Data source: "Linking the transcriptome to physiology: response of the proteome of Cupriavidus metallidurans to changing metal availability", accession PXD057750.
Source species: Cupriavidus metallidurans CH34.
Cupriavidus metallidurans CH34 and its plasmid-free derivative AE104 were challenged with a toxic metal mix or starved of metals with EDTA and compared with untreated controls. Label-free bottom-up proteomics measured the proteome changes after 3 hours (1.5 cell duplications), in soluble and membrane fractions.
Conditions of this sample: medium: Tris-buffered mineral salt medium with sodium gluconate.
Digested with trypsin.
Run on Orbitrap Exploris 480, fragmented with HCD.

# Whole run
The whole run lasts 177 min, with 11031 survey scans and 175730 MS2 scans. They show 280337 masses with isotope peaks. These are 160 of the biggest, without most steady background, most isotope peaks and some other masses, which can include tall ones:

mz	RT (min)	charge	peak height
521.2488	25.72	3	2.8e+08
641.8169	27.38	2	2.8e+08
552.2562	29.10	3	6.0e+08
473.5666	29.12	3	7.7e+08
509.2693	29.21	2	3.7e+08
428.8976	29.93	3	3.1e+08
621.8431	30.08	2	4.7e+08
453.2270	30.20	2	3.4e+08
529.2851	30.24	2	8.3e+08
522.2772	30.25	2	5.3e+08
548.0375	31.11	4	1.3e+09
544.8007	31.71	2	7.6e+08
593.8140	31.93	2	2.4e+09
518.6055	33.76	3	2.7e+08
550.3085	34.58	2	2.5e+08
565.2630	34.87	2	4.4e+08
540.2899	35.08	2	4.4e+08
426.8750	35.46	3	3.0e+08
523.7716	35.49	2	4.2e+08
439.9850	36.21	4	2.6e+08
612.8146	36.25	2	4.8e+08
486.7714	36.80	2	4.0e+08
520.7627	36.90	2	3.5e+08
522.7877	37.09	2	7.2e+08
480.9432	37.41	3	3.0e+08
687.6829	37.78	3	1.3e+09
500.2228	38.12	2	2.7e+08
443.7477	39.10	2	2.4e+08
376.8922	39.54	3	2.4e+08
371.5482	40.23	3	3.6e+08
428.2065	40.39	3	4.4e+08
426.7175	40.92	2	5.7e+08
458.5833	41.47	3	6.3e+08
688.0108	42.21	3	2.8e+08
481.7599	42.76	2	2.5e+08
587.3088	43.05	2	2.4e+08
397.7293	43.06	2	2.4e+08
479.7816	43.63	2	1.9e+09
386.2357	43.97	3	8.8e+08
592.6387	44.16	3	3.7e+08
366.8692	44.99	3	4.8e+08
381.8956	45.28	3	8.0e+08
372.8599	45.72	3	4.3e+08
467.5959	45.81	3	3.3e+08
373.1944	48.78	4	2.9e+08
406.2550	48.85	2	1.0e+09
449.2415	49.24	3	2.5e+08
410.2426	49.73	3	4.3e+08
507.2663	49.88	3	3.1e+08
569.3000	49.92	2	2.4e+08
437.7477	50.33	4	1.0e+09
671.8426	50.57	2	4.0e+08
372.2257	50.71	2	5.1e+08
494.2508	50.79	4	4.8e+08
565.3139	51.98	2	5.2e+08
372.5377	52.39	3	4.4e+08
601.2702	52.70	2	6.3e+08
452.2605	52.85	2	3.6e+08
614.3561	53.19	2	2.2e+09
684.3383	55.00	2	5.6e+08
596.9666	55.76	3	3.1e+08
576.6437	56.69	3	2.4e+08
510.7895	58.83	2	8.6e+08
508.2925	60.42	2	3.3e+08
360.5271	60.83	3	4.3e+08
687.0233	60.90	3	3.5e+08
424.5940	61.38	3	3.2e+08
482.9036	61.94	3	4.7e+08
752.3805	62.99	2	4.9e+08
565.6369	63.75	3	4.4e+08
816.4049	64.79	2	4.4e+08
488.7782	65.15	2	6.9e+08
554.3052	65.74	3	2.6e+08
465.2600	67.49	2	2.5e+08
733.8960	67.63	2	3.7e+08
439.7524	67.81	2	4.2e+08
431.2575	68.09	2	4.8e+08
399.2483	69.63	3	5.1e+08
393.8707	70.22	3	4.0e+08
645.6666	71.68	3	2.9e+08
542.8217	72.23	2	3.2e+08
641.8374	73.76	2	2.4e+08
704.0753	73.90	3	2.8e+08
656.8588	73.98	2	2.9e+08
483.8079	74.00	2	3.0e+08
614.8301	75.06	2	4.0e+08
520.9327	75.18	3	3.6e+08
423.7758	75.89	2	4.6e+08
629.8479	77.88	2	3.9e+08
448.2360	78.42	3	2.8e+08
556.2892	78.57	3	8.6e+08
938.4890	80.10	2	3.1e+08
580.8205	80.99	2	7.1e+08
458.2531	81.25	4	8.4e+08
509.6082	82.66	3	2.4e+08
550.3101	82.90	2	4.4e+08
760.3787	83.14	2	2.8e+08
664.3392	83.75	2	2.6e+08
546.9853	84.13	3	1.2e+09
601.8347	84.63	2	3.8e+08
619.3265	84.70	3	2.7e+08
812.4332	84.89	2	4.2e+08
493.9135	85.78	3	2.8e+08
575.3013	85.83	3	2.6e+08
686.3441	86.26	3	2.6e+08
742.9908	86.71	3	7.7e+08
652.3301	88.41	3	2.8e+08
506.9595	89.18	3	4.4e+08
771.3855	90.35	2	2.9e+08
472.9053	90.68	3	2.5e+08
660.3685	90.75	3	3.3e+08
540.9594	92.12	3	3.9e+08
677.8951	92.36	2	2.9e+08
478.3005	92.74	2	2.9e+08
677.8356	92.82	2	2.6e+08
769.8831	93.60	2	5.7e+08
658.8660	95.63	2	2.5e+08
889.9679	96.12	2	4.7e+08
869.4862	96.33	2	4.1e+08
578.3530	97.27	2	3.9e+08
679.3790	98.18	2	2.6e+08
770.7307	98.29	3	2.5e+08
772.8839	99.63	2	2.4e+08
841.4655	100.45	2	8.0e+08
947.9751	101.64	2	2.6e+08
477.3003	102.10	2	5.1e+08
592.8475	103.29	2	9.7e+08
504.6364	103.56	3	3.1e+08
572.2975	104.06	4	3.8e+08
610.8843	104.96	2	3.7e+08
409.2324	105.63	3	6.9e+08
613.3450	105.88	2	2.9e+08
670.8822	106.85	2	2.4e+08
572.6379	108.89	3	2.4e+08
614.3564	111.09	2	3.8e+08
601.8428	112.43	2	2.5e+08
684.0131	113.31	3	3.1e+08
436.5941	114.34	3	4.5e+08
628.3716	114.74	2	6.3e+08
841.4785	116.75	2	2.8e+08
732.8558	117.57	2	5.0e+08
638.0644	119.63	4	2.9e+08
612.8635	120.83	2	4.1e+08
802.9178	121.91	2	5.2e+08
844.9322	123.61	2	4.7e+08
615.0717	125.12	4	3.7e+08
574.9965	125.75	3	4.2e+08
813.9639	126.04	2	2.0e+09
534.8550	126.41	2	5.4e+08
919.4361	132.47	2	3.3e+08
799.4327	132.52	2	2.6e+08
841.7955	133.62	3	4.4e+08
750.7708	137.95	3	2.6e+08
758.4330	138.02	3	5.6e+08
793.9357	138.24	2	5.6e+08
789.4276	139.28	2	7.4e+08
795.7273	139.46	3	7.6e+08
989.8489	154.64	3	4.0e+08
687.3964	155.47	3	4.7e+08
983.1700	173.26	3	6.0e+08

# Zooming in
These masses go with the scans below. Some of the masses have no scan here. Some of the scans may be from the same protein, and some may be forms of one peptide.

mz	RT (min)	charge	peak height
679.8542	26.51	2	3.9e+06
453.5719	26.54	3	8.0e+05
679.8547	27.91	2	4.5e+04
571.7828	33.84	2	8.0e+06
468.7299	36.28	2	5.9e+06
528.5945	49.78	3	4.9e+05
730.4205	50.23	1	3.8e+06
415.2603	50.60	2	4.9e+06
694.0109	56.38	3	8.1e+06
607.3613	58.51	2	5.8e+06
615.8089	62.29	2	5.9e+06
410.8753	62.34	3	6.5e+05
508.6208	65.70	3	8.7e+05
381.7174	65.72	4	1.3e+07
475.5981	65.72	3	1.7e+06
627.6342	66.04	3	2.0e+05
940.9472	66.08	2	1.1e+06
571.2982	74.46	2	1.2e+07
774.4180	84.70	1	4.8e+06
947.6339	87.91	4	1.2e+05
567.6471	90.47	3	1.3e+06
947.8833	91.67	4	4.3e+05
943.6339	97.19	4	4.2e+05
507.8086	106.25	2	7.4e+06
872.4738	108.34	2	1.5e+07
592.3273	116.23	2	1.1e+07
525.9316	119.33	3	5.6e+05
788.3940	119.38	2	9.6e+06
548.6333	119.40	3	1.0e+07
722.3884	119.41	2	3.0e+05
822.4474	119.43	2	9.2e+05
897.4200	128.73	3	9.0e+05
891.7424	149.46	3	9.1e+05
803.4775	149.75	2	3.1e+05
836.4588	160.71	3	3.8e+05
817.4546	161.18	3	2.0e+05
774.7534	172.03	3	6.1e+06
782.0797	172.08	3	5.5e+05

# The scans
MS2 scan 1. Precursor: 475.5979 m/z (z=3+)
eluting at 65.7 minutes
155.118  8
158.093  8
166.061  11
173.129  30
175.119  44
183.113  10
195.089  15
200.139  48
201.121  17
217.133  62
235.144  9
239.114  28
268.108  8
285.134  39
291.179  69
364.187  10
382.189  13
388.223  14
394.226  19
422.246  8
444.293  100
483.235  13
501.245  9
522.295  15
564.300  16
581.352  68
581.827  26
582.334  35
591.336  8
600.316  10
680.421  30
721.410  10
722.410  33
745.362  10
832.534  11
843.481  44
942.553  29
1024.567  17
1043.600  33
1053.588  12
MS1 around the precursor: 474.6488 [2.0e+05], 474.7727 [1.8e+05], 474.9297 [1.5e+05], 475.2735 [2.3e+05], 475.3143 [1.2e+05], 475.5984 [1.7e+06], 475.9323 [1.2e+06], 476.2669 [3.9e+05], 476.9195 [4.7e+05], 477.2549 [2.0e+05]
Assignments: y4 (444.293), y5^2 (291.179), y5 (581.352), a2 (217.133), y7 (843.481), y1 (175.119), int FH (285.134), y10-H2O^2+i (582.334), y9 (1043.600), y6 (680.421), int TV-CO (173.129), y8 (942.553), int HT (239.114), y10-H2O^2 (581.827), y10^3 (394.226), int TV (201.121), int HG (195.089), b4 (483.235), b3 (382.189), b6 (745.362), int TV-H2O (183.113), int TVY (364.187), int HTVY (501.245), y1-NH3 (158.093), y7^2 (422.246)
Ranked matches:
1. PFHTVYVHGLVR, very strong, 99%
From: Valine--tRNA ligase (valS, Q1LK19)

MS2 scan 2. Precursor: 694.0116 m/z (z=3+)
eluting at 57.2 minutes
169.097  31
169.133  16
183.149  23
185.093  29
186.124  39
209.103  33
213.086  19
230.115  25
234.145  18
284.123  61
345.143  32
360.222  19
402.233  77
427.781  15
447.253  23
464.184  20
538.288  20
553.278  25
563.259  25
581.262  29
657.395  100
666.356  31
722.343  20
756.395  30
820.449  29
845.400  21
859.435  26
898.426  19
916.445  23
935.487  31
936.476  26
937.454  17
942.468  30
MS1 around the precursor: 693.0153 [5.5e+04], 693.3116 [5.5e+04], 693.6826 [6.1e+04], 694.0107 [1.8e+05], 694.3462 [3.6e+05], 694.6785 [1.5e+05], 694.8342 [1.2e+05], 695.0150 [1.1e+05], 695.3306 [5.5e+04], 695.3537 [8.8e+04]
Assignments: y7 (657.395), int TQD (345.143), y13-NH3^2 (666.356), y9 (935.487), y8 (820.449), int SAA (230.115), y5 (447.253), b10 (916.445), b9 (845.400), b10-H2O (898.426), y4 (360.222)
Ranked matches:
1. AKGDGSESIATQDYPLSAAAK, strong, 90%
From: Valine--tRNA ligase (valS, Q1LK19)

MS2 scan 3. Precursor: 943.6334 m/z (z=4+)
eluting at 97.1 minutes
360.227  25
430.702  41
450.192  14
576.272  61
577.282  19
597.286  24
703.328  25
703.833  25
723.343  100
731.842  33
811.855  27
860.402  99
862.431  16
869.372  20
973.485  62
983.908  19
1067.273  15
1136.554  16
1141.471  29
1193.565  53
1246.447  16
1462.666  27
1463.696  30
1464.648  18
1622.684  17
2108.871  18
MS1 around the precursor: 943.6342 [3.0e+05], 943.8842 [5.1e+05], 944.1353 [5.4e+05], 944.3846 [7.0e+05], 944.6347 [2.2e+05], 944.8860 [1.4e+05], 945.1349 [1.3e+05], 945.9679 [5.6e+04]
Assignments: y6 (723.343), y7 (860.402), y8 (973.485), y5 (576.272), y10 (1193.565), y7^2 (430.702), y13^2 (731.842), y14^2 (811.855), y13 (1462.666), b3 (360.227), y12^2+i (703.833), y12^2 (703.328), y10^2 (597.286), y15^2 (869.372), y14 (1622.684), y9 (1136.554)
Ranked matches:
1. FVLMNTEGHDC[Carbamidomethyl]GMGPC[Carbamidomethyl]NNDC[Carbamidomethyl]GPDGYLHFSQADR, strong, 90%
From: Valine--tRNA ligase (valS, Q1LK19)

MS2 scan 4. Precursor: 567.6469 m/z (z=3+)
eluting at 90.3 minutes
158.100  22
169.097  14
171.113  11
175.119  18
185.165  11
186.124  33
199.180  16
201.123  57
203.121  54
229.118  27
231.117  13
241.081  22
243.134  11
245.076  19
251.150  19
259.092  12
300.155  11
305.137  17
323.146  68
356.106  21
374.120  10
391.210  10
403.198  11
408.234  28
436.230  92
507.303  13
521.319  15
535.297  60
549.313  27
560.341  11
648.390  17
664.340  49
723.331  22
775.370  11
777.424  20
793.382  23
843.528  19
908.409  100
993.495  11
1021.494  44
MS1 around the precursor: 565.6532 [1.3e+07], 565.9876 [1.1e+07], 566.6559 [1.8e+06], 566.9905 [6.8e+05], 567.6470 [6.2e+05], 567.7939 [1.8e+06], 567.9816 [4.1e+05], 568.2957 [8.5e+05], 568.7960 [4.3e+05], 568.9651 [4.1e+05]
Assignments: a2 (203.121), y8 (843.528), b2 (231.117), y5 (560.341)
Ranked matches:
1. MVADLEAQGLLGEVKK, weak, 60%
2. none of these, weak, 40%
From: Valine--tRNA ligase (valS, Q1LK19), if the peptide is right

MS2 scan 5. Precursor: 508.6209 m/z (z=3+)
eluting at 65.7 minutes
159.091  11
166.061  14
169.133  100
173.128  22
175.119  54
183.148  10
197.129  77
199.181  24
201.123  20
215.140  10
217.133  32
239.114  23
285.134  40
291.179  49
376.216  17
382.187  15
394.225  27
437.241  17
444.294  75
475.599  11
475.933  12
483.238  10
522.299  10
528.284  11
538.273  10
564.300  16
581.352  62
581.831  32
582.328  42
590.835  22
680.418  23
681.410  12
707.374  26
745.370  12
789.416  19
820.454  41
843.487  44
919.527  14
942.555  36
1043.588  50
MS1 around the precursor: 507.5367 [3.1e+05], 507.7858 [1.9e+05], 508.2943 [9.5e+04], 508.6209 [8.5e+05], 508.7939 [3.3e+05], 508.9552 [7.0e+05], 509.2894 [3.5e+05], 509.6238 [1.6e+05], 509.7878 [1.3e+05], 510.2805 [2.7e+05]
Against scan 1, the neutral mass is about 99.07 Da heavier. The two peak together, so the shorter may have broken off the longer in the ion source. Recurring here: that scan's y4, y5, y5^2, y6, y7, y8, y9 and y10^3.
Assignments: a2 (169.133), b2 (197.129), y4 (444.294), y5 (581.352), y1 (175.119), y9 (1043.588), y5^2 (291.179), y7 (843.487), y10-NH3^2 (582.328), int FH (285.134), y8 (942.555), y10-H2O^2 (581.831), y10^3 (394.225), y6 (680.418), int HT (239.114), int TV-CO (173.128), y10^2 (590.835), int TV (201.123), b5-H2O (564.300), int PFH (382.187), y12^3+i (475.933), int PFHTVY (745.370), y12^3 (475.599), int PFHT (483.238), y9^2 (522.299)
Ranked matches:
1. VPFHTVYVHGLVR, very strong, 99%
From: Valine--tRNA ligase (valS, Q1LK19)

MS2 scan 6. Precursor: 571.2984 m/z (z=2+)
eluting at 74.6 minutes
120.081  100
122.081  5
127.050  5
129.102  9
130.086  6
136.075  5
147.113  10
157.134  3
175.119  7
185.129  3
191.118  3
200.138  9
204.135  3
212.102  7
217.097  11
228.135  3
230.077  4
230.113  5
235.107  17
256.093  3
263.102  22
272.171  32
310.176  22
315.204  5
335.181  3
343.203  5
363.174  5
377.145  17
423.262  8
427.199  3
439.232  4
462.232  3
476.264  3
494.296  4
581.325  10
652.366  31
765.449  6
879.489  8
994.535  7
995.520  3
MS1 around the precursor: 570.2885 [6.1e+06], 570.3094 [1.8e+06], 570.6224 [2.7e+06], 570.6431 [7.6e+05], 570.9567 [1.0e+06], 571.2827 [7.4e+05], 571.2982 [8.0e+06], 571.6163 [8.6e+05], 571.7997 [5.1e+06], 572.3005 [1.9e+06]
Assignments: immonium F (120.081), y6 (652.366), y2 (310.176), b2 (263.102), a2 (235.107), b3 (377.145), y1 (147.113), y5 (581.325), int NI-CO (200.138), y1-H2O (129.102), y8 (879.489), y3 (423.262), int ASA-H2O (212.102), y7 (765.449), y1-NH3 (130.086), int ASA (230.113), immonium Y (136.075), y4 (494.296), int DN (230.077), int NI (228.135), int IA (185.129), int IA-CO (157.134)
Ranked matches:
1. FDNIASAIYK, very strong, 99%
From: Valine--tRNA ligase (valS, Q1LK19)

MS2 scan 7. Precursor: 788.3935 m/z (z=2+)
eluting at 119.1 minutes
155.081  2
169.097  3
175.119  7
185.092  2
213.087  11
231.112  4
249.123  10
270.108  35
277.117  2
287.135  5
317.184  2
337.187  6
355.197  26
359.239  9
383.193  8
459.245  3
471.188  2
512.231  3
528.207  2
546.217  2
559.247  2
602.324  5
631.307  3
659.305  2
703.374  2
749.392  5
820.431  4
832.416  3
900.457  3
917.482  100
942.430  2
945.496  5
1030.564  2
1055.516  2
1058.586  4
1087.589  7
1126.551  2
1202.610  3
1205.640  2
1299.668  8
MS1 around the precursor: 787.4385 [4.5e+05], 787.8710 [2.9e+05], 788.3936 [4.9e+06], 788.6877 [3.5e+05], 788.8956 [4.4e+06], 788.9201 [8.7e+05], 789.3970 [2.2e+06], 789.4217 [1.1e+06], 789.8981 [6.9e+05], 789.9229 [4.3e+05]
Assignments: y9 (917.482), int PDG (270.108), int PD (213.087), a2 (249.123), y3 (359.239), y13 (1299.668), int PDGI (383.193), y11 (1087.589), y1 (175.119), y6 (602.324), y7 (749.392), y8 (820.431), y12 (1202.610), int PA (169.097), y9^2 (459.245), a6 (631.307), y9-NH3 (900.457), b2 (277.117), b5-H2O (528.207), int PD-CO (185.092), b6 (659.305), y10 (1030.564), b5 (546.217), int PAFGAD (559.247), b4-H2O (471.188)
Ranked matches:
1. EFPDGIPAFGADALR, very strong, 99%
From: Valine--tRNA ligase (valS, Q1LK19)
Likely interfering peptide: GVNTFLLESVVGGER [z=2] - y7 (703.374), y8 (832.416), y9 (945.496), y10 (1058.586)

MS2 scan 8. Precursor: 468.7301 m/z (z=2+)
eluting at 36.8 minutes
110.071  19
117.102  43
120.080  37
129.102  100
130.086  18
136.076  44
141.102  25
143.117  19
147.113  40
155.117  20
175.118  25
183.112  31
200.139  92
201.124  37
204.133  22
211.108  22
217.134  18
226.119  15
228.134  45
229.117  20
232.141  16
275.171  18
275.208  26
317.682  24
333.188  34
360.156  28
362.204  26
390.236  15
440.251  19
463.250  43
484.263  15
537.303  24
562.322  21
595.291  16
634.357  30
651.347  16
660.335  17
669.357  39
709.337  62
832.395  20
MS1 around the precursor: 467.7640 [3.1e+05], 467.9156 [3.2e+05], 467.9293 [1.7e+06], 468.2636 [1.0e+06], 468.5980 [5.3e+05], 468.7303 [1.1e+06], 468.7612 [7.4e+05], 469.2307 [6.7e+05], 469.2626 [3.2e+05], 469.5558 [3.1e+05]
Assignments: a2 (200.139), b2 (228.134), immonium F (120.080), y3 (333.188), y1 (175.118), b2-NH3 (211.108), y2 (232.141), y5 (595.291)
Ranked matches:
1. NINFDTGR, strong, 85%
2. none of these, very weak, 15%
From: Valine--tRNA ligase (valS, Q1LK19)
Likely interfering peptide: VQFVTSAGK [z=2] - y1 (147.113), y2 (204.133), y3 (275.171), y4 (362.204), y5 (463.250), y6 (562.322)

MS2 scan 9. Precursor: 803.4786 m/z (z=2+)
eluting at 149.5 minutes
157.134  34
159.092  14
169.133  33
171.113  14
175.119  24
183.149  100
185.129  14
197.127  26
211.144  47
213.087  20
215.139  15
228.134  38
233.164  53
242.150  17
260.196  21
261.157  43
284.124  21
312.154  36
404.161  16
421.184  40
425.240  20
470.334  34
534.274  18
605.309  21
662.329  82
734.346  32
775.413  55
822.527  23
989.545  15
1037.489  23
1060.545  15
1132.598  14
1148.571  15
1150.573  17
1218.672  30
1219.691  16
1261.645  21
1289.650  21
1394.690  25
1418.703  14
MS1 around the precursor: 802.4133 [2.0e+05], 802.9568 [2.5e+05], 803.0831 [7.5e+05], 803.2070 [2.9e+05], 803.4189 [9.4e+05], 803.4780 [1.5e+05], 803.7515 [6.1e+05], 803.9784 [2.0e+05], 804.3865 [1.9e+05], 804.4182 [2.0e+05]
Assignments: b3 (312.154), y4 (470.334), a2 (169.133), b2 (197.127), y2 (260.196), b4 (425.240)
Ranked matches:
1. PVDLIDGIALEPLLK, weak, 40%
2. none of these, weak, 60%
From: Valine--tRNA ligase (valS, Q1LK19), if the peptide is right

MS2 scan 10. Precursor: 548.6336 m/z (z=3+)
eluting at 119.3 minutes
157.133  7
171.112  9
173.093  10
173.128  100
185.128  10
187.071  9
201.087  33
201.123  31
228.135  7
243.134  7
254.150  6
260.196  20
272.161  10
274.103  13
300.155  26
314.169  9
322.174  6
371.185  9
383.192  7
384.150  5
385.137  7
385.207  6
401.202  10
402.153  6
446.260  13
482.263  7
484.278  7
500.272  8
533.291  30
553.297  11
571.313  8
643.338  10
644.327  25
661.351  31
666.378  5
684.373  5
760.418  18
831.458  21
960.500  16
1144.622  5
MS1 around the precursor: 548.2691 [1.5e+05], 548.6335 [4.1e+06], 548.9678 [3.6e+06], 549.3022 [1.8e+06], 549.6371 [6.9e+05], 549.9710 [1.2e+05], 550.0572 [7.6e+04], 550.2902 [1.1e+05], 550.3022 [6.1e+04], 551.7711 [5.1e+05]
Assignments: a2 (173.128), int AE (201.087), b2 (201.123), y6 (661.351), y5 (533.291), int AEV (300.155), y6-NH3 (644.327), y8 (831.458), y2 (260.196), y7 (760.418), y9 (960.500), y4 (446.260), int SGE (274.103), b6-H2O (553.297), b4 (401.202), int IA (185.128), y6-H2O (643.338), b3 (272.161), int AE-CO (173.093), int GE (187.071), int VA (171.112), int IAE (314.169), b6 (571.313), b5 (500.272), b5-H2O (482.263), b4-H2O (383.192), int LE (243.134), int VQ (228.135), int IA-CO (157.133), int ALEA (385.207), y6-H2O^2 (322.174), b3-H2O (254.150), y11 (1144.622), b7-H2O (666.378)
Ranked matches:
1. SIAEVALEAVQSGEIK, very strong, 99%
From: Valine--tRNA ligase (valS, Q1LK19)

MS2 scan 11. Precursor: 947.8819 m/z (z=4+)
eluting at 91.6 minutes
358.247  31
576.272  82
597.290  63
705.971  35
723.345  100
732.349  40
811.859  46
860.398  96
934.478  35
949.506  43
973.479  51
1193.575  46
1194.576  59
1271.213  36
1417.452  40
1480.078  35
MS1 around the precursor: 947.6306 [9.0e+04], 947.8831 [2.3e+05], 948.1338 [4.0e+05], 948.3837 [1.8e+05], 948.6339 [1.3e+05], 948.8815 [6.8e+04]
Assignments: y6 (723.345), y7 (860.398), y5 (576.272), y10^2 (597.290), y10+i (1194.576), y8 (973.479), y14^2 (811.859), y10 (1193.575)
Ranked matches:
1. FVLM[Oxidation]NTEGHDC[Carbamidomethyl]GMGPC[Carbamidomethyl]NNDC[Carbamidomethyl]GPDGYLHFSQADR picked at isotope +1, very weak, 30%
2. FVLMNTEGHDC[Carbamidomethyl]GM[Oxidation]GPC[Carbamidomethyl]NNDC[Carbamidomethyl]GPDGYLHFSQADR picked at isotope +1, very weak, 25%
3. none of these, weak, 45%
Too few site-determining ions to place the modification firmly.
From: Valine--tRNA ligase (valS, Q1LK19), if the peptide is right

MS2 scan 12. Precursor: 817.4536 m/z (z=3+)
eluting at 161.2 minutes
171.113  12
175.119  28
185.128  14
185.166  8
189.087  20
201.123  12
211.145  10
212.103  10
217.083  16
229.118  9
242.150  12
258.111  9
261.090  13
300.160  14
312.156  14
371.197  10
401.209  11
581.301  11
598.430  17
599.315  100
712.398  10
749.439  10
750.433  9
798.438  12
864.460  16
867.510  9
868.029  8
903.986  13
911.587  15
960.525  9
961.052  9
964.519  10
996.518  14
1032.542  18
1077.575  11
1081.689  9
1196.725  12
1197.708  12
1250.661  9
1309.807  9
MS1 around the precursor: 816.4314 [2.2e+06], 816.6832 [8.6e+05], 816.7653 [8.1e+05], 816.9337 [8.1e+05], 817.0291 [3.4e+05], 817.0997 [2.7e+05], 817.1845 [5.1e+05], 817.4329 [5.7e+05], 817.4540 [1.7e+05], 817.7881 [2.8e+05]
Assignments: a2 (189.087), y5 (598.430), b2 (217.083), y8 (911.587), y11 (1196.725), y10 (1081.689), y12 (1309.807), y16^2 (867.510)
Ranked matches:
1. SEGNTLDPVDLIDGIALEPLLKK, strong, 90%
From: Valine--tRNA ligase (valS, Q1LK19)

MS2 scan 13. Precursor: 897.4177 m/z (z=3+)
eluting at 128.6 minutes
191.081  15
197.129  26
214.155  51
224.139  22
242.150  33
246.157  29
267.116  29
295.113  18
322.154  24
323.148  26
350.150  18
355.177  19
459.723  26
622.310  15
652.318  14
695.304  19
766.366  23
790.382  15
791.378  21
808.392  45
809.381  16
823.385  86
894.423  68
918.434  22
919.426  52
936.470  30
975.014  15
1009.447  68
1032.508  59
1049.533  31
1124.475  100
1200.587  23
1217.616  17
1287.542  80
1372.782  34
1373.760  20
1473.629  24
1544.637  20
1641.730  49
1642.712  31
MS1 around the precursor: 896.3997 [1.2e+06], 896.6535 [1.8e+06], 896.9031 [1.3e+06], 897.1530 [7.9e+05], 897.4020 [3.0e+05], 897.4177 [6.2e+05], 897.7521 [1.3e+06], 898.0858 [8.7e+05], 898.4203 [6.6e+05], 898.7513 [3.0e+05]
Assignments: y10 (1124.475), y7 (823.385), y11 (1287.542), y8 (894.423), y9 (1009.447), b8-NH3 (1032.508), b7-NH3 (919.426), a2 (214.155), y14 (1641.730), b6 (808.392), b2 (242.150), b8 (1049.533), y2 (246.157), int GHQ (323.148), b7-H2O^2 (459.723), y12 (1473.629), int WY-CO (322.154), y6 (766.366), b10-NH3 (1200.587), b2-H2O (224.139), b7-H2O (918.434), b6-NH3 (791.378), y13 (1544.637), int PAW (355.177), int WY (350.150), b10 (1217.616), b6-H2O (790.382), y5 (652.318)
Ranked matches:
1. QLWWGHQIPAWYDDAGNC[Carbamidomethyl]FVAR, very strong, 99%
From: Valine--tRNA ligase (valS, Q1LK19)

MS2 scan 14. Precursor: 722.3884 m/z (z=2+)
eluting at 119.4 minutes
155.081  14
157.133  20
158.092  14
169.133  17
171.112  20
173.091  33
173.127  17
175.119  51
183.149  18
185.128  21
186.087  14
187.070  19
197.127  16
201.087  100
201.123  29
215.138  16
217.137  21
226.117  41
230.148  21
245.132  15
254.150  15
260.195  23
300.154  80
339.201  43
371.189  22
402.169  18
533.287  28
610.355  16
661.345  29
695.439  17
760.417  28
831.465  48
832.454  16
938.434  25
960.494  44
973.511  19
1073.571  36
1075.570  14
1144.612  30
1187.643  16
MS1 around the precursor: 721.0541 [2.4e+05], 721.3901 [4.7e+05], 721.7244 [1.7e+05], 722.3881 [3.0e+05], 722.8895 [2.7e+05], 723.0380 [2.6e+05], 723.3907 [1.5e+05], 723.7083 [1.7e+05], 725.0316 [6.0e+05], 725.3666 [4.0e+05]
Compared with scan 10, this peptide measures about 200.12 Da lighter. The peaks in common include scan 10's y2, y5, y6, y7, y8, y9 and y11. Shifted by that mass: that scan's b4 to 201.087 (b2 here), b5 to 300.154 (b3 here), b6 to 371.189 (b4 here).
Assignments: b2 (201.087), b3 (300.154), y8 (831.465), y9 (960.494), y10 (1073.571), a2 (173.091), y11 (1144.612), y6 (661.345), y5 (533.287), y7 (760.417), y2 (260.195), b4 (371.189), int AL (185.128), int VA (171.112), int AL-CO (157.133), int GE (187.070)
Ranked matches:
1. AEVALEAVQSGEIK, very strong, 99%
From: Valine--tRNA ligase (valS, Q1LK19)

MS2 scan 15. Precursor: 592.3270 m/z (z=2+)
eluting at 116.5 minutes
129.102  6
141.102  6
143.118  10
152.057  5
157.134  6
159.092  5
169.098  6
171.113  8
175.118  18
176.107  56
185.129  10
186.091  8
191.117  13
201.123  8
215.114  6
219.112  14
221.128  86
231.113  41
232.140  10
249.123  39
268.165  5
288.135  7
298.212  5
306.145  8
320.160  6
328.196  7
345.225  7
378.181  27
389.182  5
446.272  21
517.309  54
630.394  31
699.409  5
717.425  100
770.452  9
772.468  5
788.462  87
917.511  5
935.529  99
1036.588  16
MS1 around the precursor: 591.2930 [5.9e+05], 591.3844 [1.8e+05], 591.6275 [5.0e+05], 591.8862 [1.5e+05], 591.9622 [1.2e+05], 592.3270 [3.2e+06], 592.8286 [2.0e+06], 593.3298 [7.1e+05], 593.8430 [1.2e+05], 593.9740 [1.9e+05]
Assignments: y7 (717.425), y9 (935.529), y8 (788.462), a2 (221.128), y5 (517.309), b2-H2O (231.113), b2 (249.123), y6 (630.394), b3-H2O (378.181), y4 (446.272), y1 (175.118), int FA (219.112), int FA-CO (191.117), int LG-CO (143.118), int LA (185.129), y2 (232.140), y8-H2O (770.452), int LG (171.113), int SL (201.123), int FAS (306.145), y3 (345.225), int FAS-H2O (288.135), y3-NH3 (328.196), int LA-CO (157.134), int TFA (320.160), y2-NH3 (215.114), y9-H2O (917.511), y7-H2O (699.409)
Ranked matches:
1. FTFASLATLGR, very strong, 99%
From: Valine--tRNA ligase (valS, Q1LK19)

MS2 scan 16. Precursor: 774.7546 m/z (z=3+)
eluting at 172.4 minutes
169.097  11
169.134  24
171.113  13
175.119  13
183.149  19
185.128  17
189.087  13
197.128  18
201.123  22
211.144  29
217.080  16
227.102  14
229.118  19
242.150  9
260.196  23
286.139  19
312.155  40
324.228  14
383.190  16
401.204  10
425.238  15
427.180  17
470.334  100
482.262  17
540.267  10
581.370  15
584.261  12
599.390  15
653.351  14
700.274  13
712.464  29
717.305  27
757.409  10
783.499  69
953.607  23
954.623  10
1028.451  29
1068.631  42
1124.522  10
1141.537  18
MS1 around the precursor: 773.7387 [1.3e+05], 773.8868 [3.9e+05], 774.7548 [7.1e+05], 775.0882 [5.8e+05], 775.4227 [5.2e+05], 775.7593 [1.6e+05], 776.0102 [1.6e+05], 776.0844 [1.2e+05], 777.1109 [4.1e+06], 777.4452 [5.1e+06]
Relative to scan 12, the neutral mass is about 128.10 Da lighter. Recurring here: that scan's b2. Shifted by that mass: that scan's y5 to 470.334 (y4 here), y8 to 783.499 (y7 here), y10 to 953.607 (y9 here), y11 to 1068.631 (y10 here).
Assignments: y4 (470.334), y7 (783.499), y10 (1068.631), int DPV (312.155), b10 (1028.451), y6 (712.464), int PL (211.144), b7 (717.305), int PV-CO (169.134), y9 (953.607), y2 (260.196), int LD-CO (201.123), int LD (229.118), int PL-CO (183.149), int IDG (286.139), int PV (197.128), b11 (1141.537), int IA (185.128), int DPVD (427.180), b2 (217.080), int LDPV (425.238), y5-H2O (581.370), int PVDLID (653.351), int PLL (324.228), int EP (227.102), b7-NH3 (700.274), a2 (189.087), int GI (171.113), b6-H2O (584.261), b11-NH3 (1124.522), int GIA (242.150)
Ranked matches:
1. SEGNTLDPVDLIDGIALEPLLK, strong, 90%
From: Valine--tRNA ligase (valS, Q1LK19)

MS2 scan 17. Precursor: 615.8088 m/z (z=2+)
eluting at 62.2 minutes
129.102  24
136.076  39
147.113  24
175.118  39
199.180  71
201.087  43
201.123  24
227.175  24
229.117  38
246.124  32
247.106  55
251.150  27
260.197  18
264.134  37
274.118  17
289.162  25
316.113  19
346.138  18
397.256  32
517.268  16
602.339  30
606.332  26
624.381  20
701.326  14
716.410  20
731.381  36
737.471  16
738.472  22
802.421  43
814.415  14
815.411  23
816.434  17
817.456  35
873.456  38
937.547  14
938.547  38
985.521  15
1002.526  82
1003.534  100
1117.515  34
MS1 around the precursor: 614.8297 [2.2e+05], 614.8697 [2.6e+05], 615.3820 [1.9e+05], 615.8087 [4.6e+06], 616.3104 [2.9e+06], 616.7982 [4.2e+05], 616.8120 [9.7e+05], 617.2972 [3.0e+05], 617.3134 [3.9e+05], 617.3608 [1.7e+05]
Assignments: y7 (802.421), y1 (175.118), b2 (229.117), y8 (873.456), y6 (731.381), y10 (1117.515), y5 (602.339), a2 (201.123), int DEA (316.113)
Ranked matches:
1. IDEAAEAWVAR, very strong, 99%
From: Valine--tRNA ligase (valS, Q1LK19)

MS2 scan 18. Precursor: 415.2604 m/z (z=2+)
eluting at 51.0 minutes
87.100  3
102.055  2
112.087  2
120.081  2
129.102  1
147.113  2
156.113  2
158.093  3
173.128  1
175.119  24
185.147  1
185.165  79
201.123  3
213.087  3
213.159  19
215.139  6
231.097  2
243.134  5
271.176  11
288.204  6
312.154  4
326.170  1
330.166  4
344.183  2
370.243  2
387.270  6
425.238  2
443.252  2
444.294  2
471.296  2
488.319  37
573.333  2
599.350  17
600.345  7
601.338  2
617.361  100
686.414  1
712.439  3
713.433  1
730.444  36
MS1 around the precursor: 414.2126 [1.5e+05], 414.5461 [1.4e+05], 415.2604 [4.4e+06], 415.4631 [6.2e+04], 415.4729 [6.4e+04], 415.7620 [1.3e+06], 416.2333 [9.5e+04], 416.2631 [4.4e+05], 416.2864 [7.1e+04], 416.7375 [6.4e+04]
Assignments: y5 (617.361), a2 (185.165), y4 (488.319), y6 (730.444), y1 (175.119), b2 (213.159), y5-H2O (599.350), y2-NH3 (271.176), y3 (387.270), int LE-CO (215.139), y2 (288.204), int LE (243.134), int ETV-H2O (312.154), int ETV (330.166), y1-NH3 (158.093), y6-H2O (712.439), int TV (201.123), int ET-H2O (213.087), int ET (231.097), immonium E (102.055), int LET (344.183), b4 (443.252), b4-H2O (425.238), y4-NH3 (471.296), immonium R-NH3 (112.087), y3-NH3 (370.243), int LET-H2O (326.170), int TV-CO (173.128)
Ranked matches:
1. VLETVLR, very strong, 99%
From: Valine--tRNA ligase (valS, Q1LK19)

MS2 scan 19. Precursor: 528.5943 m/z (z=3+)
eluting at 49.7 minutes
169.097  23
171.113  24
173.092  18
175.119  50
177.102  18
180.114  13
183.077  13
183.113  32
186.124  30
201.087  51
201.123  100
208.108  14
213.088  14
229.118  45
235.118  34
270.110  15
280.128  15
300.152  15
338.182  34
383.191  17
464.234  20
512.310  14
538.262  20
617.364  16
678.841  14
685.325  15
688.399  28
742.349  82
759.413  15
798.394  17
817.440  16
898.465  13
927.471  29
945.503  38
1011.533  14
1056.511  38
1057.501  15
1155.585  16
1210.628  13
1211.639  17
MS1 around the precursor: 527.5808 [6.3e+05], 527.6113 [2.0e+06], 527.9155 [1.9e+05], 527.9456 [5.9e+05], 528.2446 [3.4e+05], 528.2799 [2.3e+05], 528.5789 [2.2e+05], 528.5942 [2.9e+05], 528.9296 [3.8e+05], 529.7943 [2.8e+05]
Assignments: a2 (201.123), y6 (742.349), int EA (201.087), y1 (175.119), b2 (229.118), y8 (1056.511), y2 (338.182), y7 (927.471), y4 (538.262), y7^2 (464.234), int EA-CO (173.092), y9 (1155.585), b3 (300.152), y5 (685.325), int EA-H2O (183.077)
Ranked matches:
1. VEAEVEK[Carbamidomethyl]GFAEYR, strong, 90%
From: Valine--tRNA ligase (valS, Q1LK19)

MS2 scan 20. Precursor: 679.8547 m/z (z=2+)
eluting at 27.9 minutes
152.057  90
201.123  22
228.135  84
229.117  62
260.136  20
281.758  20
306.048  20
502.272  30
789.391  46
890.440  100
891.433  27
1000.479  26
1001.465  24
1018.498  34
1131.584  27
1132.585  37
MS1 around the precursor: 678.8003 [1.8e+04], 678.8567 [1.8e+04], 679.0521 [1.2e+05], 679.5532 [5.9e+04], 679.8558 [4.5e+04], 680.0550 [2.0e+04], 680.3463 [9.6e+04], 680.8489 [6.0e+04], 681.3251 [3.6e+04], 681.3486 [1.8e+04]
Assignments: y8 (890.440), b2 (228.135), y7 (789.391), y10+i (1132.585), y9 (1018.498), y4 (502.272), y10 (1131.584), y9-H2O (1000.479), y9-NH3 (1001.465)
Ranked matches:
1. VQIQTGTEAQQR, strong, 90%
From: Valine--tRNA ligase (valS, Q1LK19)

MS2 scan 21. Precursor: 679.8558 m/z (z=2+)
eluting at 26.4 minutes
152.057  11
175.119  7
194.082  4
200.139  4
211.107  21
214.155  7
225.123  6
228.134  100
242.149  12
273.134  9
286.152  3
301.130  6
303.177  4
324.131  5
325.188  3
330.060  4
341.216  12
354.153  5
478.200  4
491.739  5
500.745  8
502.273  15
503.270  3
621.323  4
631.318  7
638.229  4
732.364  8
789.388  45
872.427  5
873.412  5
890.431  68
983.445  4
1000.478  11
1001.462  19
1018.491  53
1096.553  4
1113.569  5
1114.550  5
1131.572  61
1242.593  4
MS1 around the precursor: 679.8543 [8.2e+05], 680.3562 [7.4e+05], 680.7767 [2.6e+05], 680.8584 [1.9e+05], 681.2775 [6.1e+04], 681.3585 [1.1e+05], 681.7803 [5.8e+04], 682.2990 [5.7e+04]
The same precursor as scan 20, but 2 min earlier. Recurring here: scan 20's b2, y4, y7, y8, y9 and y10.
Assignments: b2 (228.134), y8 (890.431), y10 (1131.572), y9 (1018.491), y7 (789.388), b2-NH3 (211.107), y9-NH3 (1001.462), y4 (502.273), int QI (242.149), b3 (341.216), y9-H2O (1000.478), y9-H2O^2 (500.745), y6 (732.364), y5 (631.318), y1 (175.119), int QI-CO (214.155), y10-NH3 (1114.550), y10-H2O (1113.569), y8-NH3 (873.412), y8-H2O (872.427), a2 (200.139), y2 (303.177), y2-NH3 (286.152)
Ranked matches:
1. VQIQTGTEAQQR, very strong, 99%
From: Valine--tRNA ligase (valS, Q1LK19)

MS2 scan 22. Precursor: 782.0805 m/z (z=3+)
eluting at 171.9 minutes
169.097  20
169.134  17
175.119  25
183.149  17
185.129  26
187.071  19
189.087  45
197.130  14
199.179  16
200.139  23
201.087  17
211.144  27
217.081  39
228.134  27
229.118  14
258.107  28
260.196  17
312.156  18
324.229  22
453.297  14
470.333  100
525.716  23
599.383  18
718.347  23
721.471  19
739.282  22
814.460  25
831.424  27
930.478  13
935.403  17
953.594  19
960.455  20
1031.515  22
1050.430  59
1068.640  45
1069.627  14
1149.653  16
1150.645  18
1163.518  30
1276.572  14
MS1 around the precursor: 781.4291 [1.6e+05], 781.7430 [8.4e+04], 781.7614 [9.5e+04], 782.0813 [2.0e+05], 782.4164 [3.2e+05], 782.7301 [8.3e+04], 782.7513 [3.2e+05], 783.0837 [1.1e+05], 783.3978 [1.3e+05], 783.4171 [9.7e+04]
Assignments: y4 (470.333), b10 (1050.430), y10 (1068.640), a2 (189.087), b2 (217.081), b11 (1163.518), int PL (211.144), int IA (185.129), b7 (739.282), int PLL (324.229), int EG (187.071), y9 (953.594), int PVD (312.156), y5 (599.383), int PL-CO (183.149), y2 (260.196), b9 (935.403), int DL (229.118)
Ranked matches:
1. SEGNTLDPVDLIDGIALEPLLK plus a sodium ion in place of a proton (+21.982 Da), site not determined, weak, 40%
2. none of these, weak, 60%
From: Valine--tRNA ligase (valS, Q1LK19), if the peptide is right

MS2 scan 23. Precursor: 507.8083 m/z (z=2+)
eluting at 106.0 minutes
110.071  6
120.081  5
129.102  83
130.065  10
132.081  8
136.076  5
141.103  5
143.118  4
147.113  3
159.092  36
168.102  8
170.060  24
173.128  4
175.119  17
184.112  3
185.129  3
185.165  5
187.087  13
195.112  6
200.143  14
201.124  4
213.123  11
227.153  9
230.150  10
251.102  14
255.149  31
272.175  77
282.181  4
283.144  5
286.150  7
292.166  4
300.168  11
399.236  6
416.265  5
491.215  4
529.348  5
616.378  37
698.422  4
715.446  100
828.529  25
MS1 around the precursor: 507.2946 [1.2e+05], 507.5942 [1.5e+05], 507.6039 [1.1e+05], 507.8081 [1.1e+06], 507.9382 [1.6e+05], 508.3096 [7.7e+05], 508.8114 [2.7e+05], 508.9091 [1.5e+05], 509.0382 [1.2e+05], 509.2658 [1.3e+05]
Assignments: y6 (715.446), a2 (272.175), y5 (616.378), immonium W (159.092), y7 (828.529), y1 (175.119), b2 (300.168), y2-NH3 (286.150), b3 (399.236), y3 (416.265), y4 (529.348), int SL (201.124), int SL-CO (173.128), y6-NH3 (698.422)
Ranked matches:
1. WIVSLLQR, very strong, 99%
From: Valine--tRNA ligase (valS, Q1LK19)

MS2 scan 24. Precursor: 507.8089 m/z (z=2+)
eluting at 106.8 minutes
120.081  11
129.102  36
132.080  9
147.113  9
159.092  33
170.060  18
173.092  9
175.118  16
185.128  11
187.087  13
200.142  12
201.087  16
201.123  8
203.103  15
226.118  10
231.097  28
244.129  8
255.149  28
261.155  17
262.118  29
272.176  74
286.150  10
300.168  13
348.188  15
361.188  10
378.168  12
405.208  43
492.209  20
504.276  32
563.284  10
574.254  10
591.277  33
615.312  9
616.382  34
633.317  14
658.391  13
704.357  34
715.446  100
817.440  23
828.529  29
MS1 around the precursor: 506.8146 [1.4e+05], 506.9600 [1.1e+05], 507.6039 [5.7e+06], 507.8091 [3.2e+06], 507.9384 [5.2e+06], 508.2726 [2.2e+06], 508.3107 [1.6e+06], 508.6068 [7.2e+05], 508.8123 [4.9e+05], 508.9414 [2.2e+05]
The same precursor as scan 23. Shared peaks include scan 23's b2, y1, y5, y6 and y7.
Assignments: y6 (715.446), a2 (272.176), y5 (616.382), immonium W (159.092), y7 (828.529), y1 (175.118), b2 (300.168), y2-NH3 (286.150)
Ranked matches:
1. WIVSLLQR, very strong, 99%
From: Valine--tRNA ligase (valS, Q1LK19)
Likely interfering peptide: TEFNVILAEVGSNK [z=3] - y1 (147.113), b2 (231.097), y2 (261.155), y3 (348.188), b3 (378.168), y4 (405.208), b4 (492.209), y5 (504.276), b5 (591.277), y6 (633.317), b6 (704.357), b7 (817.440)

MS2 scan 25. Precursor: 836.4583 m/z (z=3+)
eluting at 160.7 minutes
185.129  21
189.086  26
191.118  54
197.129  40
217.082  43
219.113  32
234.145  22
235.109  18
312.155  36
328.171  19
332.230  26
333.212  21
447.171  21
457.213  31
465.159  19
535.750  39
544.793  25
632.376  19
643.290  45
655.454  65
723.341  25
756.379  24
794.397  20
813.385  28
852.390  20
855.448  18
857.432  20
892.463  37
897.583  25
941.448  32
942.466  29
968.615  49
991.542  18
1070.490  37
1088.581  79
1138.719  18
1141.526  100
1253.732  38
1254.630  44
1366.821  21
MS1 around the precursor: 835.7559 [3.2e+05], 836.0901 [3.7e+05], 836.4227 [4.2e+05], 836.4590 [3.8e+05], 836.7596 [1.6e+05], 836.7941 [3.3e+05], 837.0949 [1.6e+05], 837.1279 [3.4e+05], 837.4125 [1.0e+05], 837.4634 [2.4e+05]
Assignments: b11 (1141.526), y5 (655.454), y8 (968.615), b12 (1254.630), b2 (217.082), y11 (1253.732), int DPV (312.155), a2 (189.086), y2 (332.230), y7 (897.583), y12 (1366.821), y10 (1138.719)
Ranked matches:
1. SEGNTLDPVDLIDGIALEPLLK[Carbamidomethyl]K, very weak, 35%
2. none of these, moderate, 65%
From: Valine--tRNA ligase (valS, Q1LK19), if the peptide is right

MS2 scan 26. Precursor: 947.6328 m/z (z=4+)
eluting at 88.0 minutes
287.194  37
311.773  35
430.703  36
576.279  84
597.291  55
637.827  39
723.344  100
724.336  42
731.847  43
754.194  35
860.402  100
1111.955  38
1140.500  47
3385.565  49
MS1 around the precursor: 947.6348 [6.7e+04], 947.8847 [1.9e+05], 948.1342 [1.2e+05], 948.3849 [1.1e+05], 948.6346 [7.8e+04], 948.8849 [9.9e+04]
Assignments: y7 (860.402), y6 (723.344), y5 (576.279), y10^2 (597.291), y13^2 (731.847), y19^2 (1111.955), y7^2 (430.703)
Ranked matches:
1. FVLMNTEGHDC[Carbamidomethyl]GM[Oxidation]GPC[Carbamidomethyl]NNDC[Carbamidomethyl]GPDGYLHFSQADR, very weak, 30%
2. FVLM[Oxidation]NTEGHDC[Carbamidomethyl]GMGPC[Carbamidomethyl]NNDC[Carbamidomethyl]GPDGYLHFSQADR, very weak, 30%
3. none of these, weak, 40%
Too few site-determining ions to place the modification firmly.
From: Valine--tRNA ligase (valS, Q1LK19), if the peptide is right

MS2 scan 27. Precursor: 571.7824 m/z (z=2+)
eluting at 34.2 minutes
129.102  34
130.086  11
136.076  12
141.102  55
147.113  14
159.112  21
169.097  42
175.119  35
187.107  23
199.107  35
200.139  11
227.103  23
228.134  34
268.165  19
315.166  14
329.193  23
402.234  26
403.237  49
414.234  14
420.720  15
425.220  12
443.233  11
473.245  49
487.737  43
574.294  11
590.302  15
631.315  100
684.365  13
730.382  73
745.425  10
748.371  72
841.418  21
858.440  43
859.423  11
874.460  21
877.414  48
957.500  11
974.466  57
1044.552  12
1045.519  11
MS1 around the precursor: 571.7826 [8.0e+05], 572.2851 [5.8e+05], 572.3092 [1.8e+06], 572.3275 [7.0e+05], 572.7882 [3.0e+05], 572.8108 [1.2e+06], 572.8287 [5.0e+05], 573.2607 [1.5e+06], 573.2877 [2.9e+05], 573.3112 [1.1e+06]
Assignments: y7 (748.371), y9 (974.466), a2 (141.102), y8 (877.414), y9^2 (487.737), b2 (169.097), y1 (175.119), y3 (329.193), y5 (590.302), y4 (443.233)
Ranked matches:
1. PAPEGTFNPGR, very strong, 99%
From: Valine--tRNA ligase (valS, Q1LK19)

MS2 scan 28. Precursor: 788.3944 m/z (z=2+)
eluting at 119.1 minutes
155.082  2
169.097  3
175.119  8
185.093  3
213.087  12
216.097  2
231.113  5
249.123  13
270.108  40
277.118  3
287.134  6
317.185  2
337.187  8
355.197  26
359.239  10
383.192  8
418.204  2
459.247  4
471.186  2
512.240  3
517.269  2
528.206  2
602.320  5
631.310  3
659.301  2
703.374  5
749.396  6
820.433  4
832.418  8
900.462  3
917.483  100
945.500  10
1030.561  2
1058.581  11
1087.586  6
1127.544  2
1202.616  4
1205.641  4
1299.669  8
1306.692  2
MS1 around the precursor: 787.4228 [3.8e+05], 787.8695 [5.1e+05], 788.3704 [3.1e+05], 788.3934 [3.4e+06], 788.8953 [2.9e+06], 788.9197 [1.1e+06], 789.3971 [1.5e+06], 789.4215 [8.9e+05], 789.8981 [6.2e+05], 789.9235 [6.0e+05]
The same precursor as scan 7 and at about the same time. The peaks in common include that scan's y7, y8, y9, y9^2, y10, y11, y12 and y13.
Assignments: y9 (917.483), int PDG (270.108), a2 (249.123), int PD (213.087), y3 (359.239), int PDGI (383.192), y1 (175.119), y13 (1299.669), y11 (1087.586), y7 (749.396), y6 (602.320), y8 (820.433), y9^2 (459.247), y12 (1202.616), int PA (169.097), a6 (631.310), y9-NH3 (900.462), int PD-CO (185.093), b2 (277.118), b5-H2O (528.206), y10 (1030.561), b4-H2O (471.186), b6 (659.301)
Ranked matches:
1. EFPDGIPAFGADALR, very strong, 99%
From: Valine--tRNA ligase (valS, Q1LK19)
Likely interfering peptide: GVNTFLLESVVGGER [z=2] - y4 (418.204), y5 (517.269), y7 (703.374), y8 (832.418), y9 (945.500), y10 (1058.581), y12 (1306.692)

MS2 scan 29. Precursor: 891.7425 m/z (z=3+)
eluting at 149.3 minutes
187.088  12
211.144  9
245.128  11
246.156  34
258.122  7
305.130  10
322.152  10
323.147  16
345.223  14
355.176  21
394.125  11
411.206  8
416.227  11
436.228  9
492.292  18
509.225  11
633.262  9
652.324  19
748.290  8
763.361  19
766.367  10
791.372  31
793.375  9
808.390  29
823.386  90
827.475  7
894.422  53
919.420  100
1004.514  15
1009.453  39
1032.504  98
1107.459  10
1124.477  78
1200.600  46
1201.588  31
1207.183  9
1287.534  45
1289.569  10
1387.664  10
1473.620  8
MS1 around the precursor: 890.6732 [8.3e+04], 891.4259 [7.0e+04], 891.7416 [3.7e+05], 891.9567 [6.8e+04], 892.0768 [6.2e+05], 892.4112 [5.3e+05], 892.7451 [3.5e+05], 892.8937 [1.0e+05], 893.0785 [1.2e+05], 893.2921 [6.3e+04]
Compared with scan 13, this peptide measures about 17.03 Da lighter. Recurring here: that scan's y5, y6, y7, y8, y9, y10, y11 and y12. Moved by the same mass: scan 13's b6 to 791.372, b8 to 1032.504, b10 to 1200.600.
Assignments: b7 (919.420), b8 (1032.504), y7 (823.386), y10 (1124.477), y8 (894.422), b10 (1200.600), y11 (1287.534), y9 (1009.453), y2 (246.156), b6 (791.372), int PAW (355.176), y5 (652.324), y4 (492.292), int GHQ (323.147), a8 (1004.514), y3 (345.223), int WGHQ (509.225), int YDD (394.125), y10-NH3 (1107.459), y6 (766.367), int GHQI (436.228), int PAWYD (633.262), int IP (211.144), int PAWYDD (748.290), b3 (411.206), y12 (1473.620), int AW (258.122)
Ranked matches:
1. [Gln->pyro-Glu]-QLWWGHQIPAWYDDAGNC[Carbamidomethyl]FVAR, very strong, 99%
From: Valine--tRNA ligase (valS, Q1LK19)

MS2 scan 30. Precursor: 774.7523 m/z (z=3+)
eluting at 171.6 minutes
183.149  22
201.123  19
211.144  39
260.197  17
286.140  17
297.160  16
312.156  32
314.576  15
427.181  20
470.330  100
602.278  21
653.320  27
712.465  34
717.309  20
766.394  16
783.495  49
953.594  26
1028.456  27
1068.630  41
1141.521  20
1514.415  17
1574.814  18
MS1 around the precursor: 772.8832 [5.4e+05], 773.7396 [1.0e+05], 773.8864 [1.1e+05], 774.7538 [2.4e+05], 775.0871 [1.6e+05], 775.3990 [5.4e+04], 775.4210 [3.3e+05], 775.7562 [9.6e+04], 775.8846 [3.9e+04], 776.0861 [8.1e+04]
The same precursor as scan 16. Shared peaks include that scan's b10, b11, y2, y4, y6, y7, y9 and y10.
Assignments: y4 (470.330), y7 (783.495), y10 (1068.630), int PL (211.144), y6 (712.465), int DPV (312.156), b10 (1028.456), y9 (953.594), int PL-CO (183.149), b6 (602.278), b11 (1141.521), b7 (717.309), int DPVD (427.181), y2 (260.197), int IDG (286.140)
Ranked matches:
1. SEGNTLDPVDLIDGIALEPLLK, strong, 90%
From: Valine--tRNA ligase (valS, Q1LK19)

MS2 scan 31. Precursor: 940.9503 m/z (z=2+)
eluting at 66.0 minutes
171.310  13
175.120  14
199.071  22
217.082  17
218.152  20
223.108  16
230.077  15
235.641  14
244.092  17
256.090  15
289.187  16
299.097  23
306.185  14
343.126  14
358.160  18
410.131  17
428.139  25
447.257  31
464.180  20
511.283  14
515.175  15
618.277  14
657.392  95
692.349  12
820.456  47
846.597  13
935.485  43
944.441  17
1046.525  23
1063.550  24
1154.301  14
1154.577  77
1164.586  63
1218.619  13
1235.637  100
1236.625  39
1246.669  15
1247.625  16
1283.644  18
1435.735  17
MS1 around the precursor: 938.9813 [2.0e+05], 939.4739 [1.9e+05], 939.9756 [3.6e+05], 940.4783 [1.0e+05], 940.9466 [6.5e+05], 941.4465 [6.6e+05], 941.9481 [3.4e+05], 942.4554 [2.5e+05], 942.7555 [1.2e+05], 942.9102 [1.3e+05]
Against scan 2, this peptide measures about 199.13 Da lighter. Shared peaks include that scan's y5, y7, y8 and y9.
Assignments: y12 (1235.637), y7 (657.392), y11 (1164.586), y8 (820.456), y9 (935.485), y5 (447.257), b5-H2O (428.139), y10 (1063.550), b4-H2O (299.097), y10-NH3 (1046.525), int SE-H2O (199.071), y2 (218.152), int QD (244.092), int SE (217.082), y14 (1435.735), y3 (289.187), b6-H2O (515.175), b3 (230.077)
Ranked matches:
1. GDGSESIATQDYPLSAAAK, very strong, 99%
From: Valine--tRNA ligase (valS, Q1LK19)

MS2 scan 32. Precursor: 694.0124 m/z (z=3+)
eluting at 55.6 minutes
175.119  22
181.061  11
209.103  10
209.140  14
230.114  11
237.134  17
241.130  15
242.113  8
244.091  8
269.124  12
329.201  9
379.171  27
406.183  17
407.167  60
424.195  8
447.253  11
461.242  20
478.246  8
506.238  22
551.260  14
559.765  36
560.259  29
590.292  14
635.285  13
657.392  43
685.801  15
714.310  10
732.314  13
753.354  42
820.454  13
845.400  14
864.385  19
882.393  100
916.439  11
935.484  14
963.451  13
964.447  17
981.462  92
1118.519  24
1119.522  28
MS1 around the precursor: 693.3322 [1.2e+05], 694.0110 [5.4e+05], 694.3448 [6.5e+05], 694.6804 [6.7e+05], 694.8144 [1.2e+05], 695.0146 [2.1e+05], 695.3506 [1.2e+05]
The same precursor as scan 2, but 2 min earlier. Recurring here: scan 2's b9, b10, y5, y7, y8 and y9.
Assignments: y7 (657.392), y9 (935.484), b9 (845.400), b8 (732.314), y8 (820.454), b10 (916.439), y5 (447.253), b8-H2O (714.310), y7^2 (329.201)
Ranked matches:
1. AKGDGSESIATQDYPLSAAAK, strong, 90%
From: Valine--tRNA ligase (valS, Q1LK19)

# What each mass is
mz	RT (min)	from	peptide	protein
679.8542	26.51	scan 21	VQIQTGTEAQQR	valS
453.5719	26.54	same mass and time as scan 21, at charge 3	VQIQTGTEAQQR	valS
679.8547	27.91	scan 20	VQIQTGTEAQQR	valS
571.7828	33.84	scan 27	PAPEGTFNPGR	valS
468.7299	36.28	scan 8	NINFDTGR	valS
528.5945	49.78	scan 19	VEAEVEK[Carbamidomethyl]GFAEYR	valS
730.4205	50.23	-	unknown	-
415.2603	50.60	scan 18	VLETVLR	valS
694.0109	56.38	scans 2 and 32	AKGDGSESIATQDYPLSAAAK	valS
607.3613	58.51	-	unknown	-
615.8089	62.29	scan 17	IDEAAEAWVAR	valS
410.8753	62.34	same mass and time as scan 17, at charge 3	IDEAAEAWVAR	valS
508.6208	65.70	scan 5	VPFHTVYVHGLVR	valS
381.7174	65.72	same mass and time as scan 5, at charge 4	VPFHTVYVHGLVR	valS
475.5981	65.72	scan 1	PFHTVYVHGLVR	valS
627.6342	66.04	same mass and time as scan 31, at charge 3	GDGSESIATQDYPLSAAAK	valS
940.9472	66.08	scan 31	GDGSESIATQDYPLSAAAK	valS
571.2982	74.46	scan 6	FDNIASAIYK	valS
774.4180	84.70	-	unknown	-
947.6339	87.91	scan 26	FVLMNTEGHDC[Carbamidomethyl]GM[Oxidation]GPC[Carbamidomethyl]NNDC[Carbamidomethyl]GPDGYLHFSQADR (only a guess)	valS, if the peptide is right
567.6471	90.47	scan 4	MVADLEAQGLLGEVKK (uncertain)	valS, if the peptide is right
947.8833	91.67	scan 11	FVLM[Oxidation]NTEGHDC[Carbamidomethyl]GMGPC[Carbamidomethyl]NNDC[Carbamidomethyl]GPDGYLHFSQADR picked at isotope +1 (only a guess)	valS, if the peptide is right
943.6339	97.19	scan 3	FVLMNTEGHDC[Carbamidomethyl]GMGPC[Carbamidomethyl]NNDC[Carbamidomethyl]GPDGYLHFSQADR	valS
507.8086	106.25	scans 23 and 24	WIVSLLQR	valS
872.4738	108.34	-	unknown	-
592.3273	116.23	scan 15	FTFASLATLGR	valS
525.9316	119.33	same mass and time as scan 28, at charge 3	EFPDGIPAFGADALR	valS
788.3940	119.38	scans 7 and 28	EFPDGIPAFGADALR	valS
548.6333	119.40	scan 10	SIAEVALEAVQSGEIK	valS
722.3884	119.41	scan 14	AEVALEAVQSGEIK	valS
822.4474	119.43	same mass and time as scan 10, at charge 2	SIAEVALEAVQSGEIK	valS
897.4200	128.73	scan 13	QLWWGHQIPAWYDDAGNC[Carbamidomethyl]FVAR	valS
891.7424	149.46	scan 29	[Gln->pyro-Glu]-QLWWGHQIPAWYDDAGNC[Carbamidomethyl]FVAR	valS
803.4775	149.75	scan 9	PVDLIDGIALEPLLK (only a guess)	valS, if the peptide is right
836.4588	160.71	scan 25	SEGNTLDPVDLIDGIALEPLLK[Carbamidomethyl]K (only a guess)	valS, if the peptide is right
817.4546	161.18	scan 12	SEGNTLDPVDLIDGIALEPLLKK	valS
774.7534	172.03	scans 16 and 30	SEGNTLDPVDLIDGIALEPLLK	valS
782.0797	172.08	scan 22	SEGNTLDPVDLIDGIALEPLLK and a sodium ion in place of a proton (+21.982 Da), position not fixed by the fragments (only a guess)	valS, if the peptide is right

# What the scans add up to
- Scans 1, 2, 3, 5, 6, 7, 8, 10, 12, 13, 14, 15, 16, 17, 18, 19, 20, 21, 23, 24, 27, 28, 29, 30, 31 and 32: 20 peptides of Valine--tRNA ligase (valS, Q1LK19). These scans cover residues 377-403, 428-449, 531-543, 553-575, 596-629, 646-709, 725-736, 745-751 and 775-806 of its 955 residues. Scans 4, 9, 11, 22, 25 and 26 may belong here too.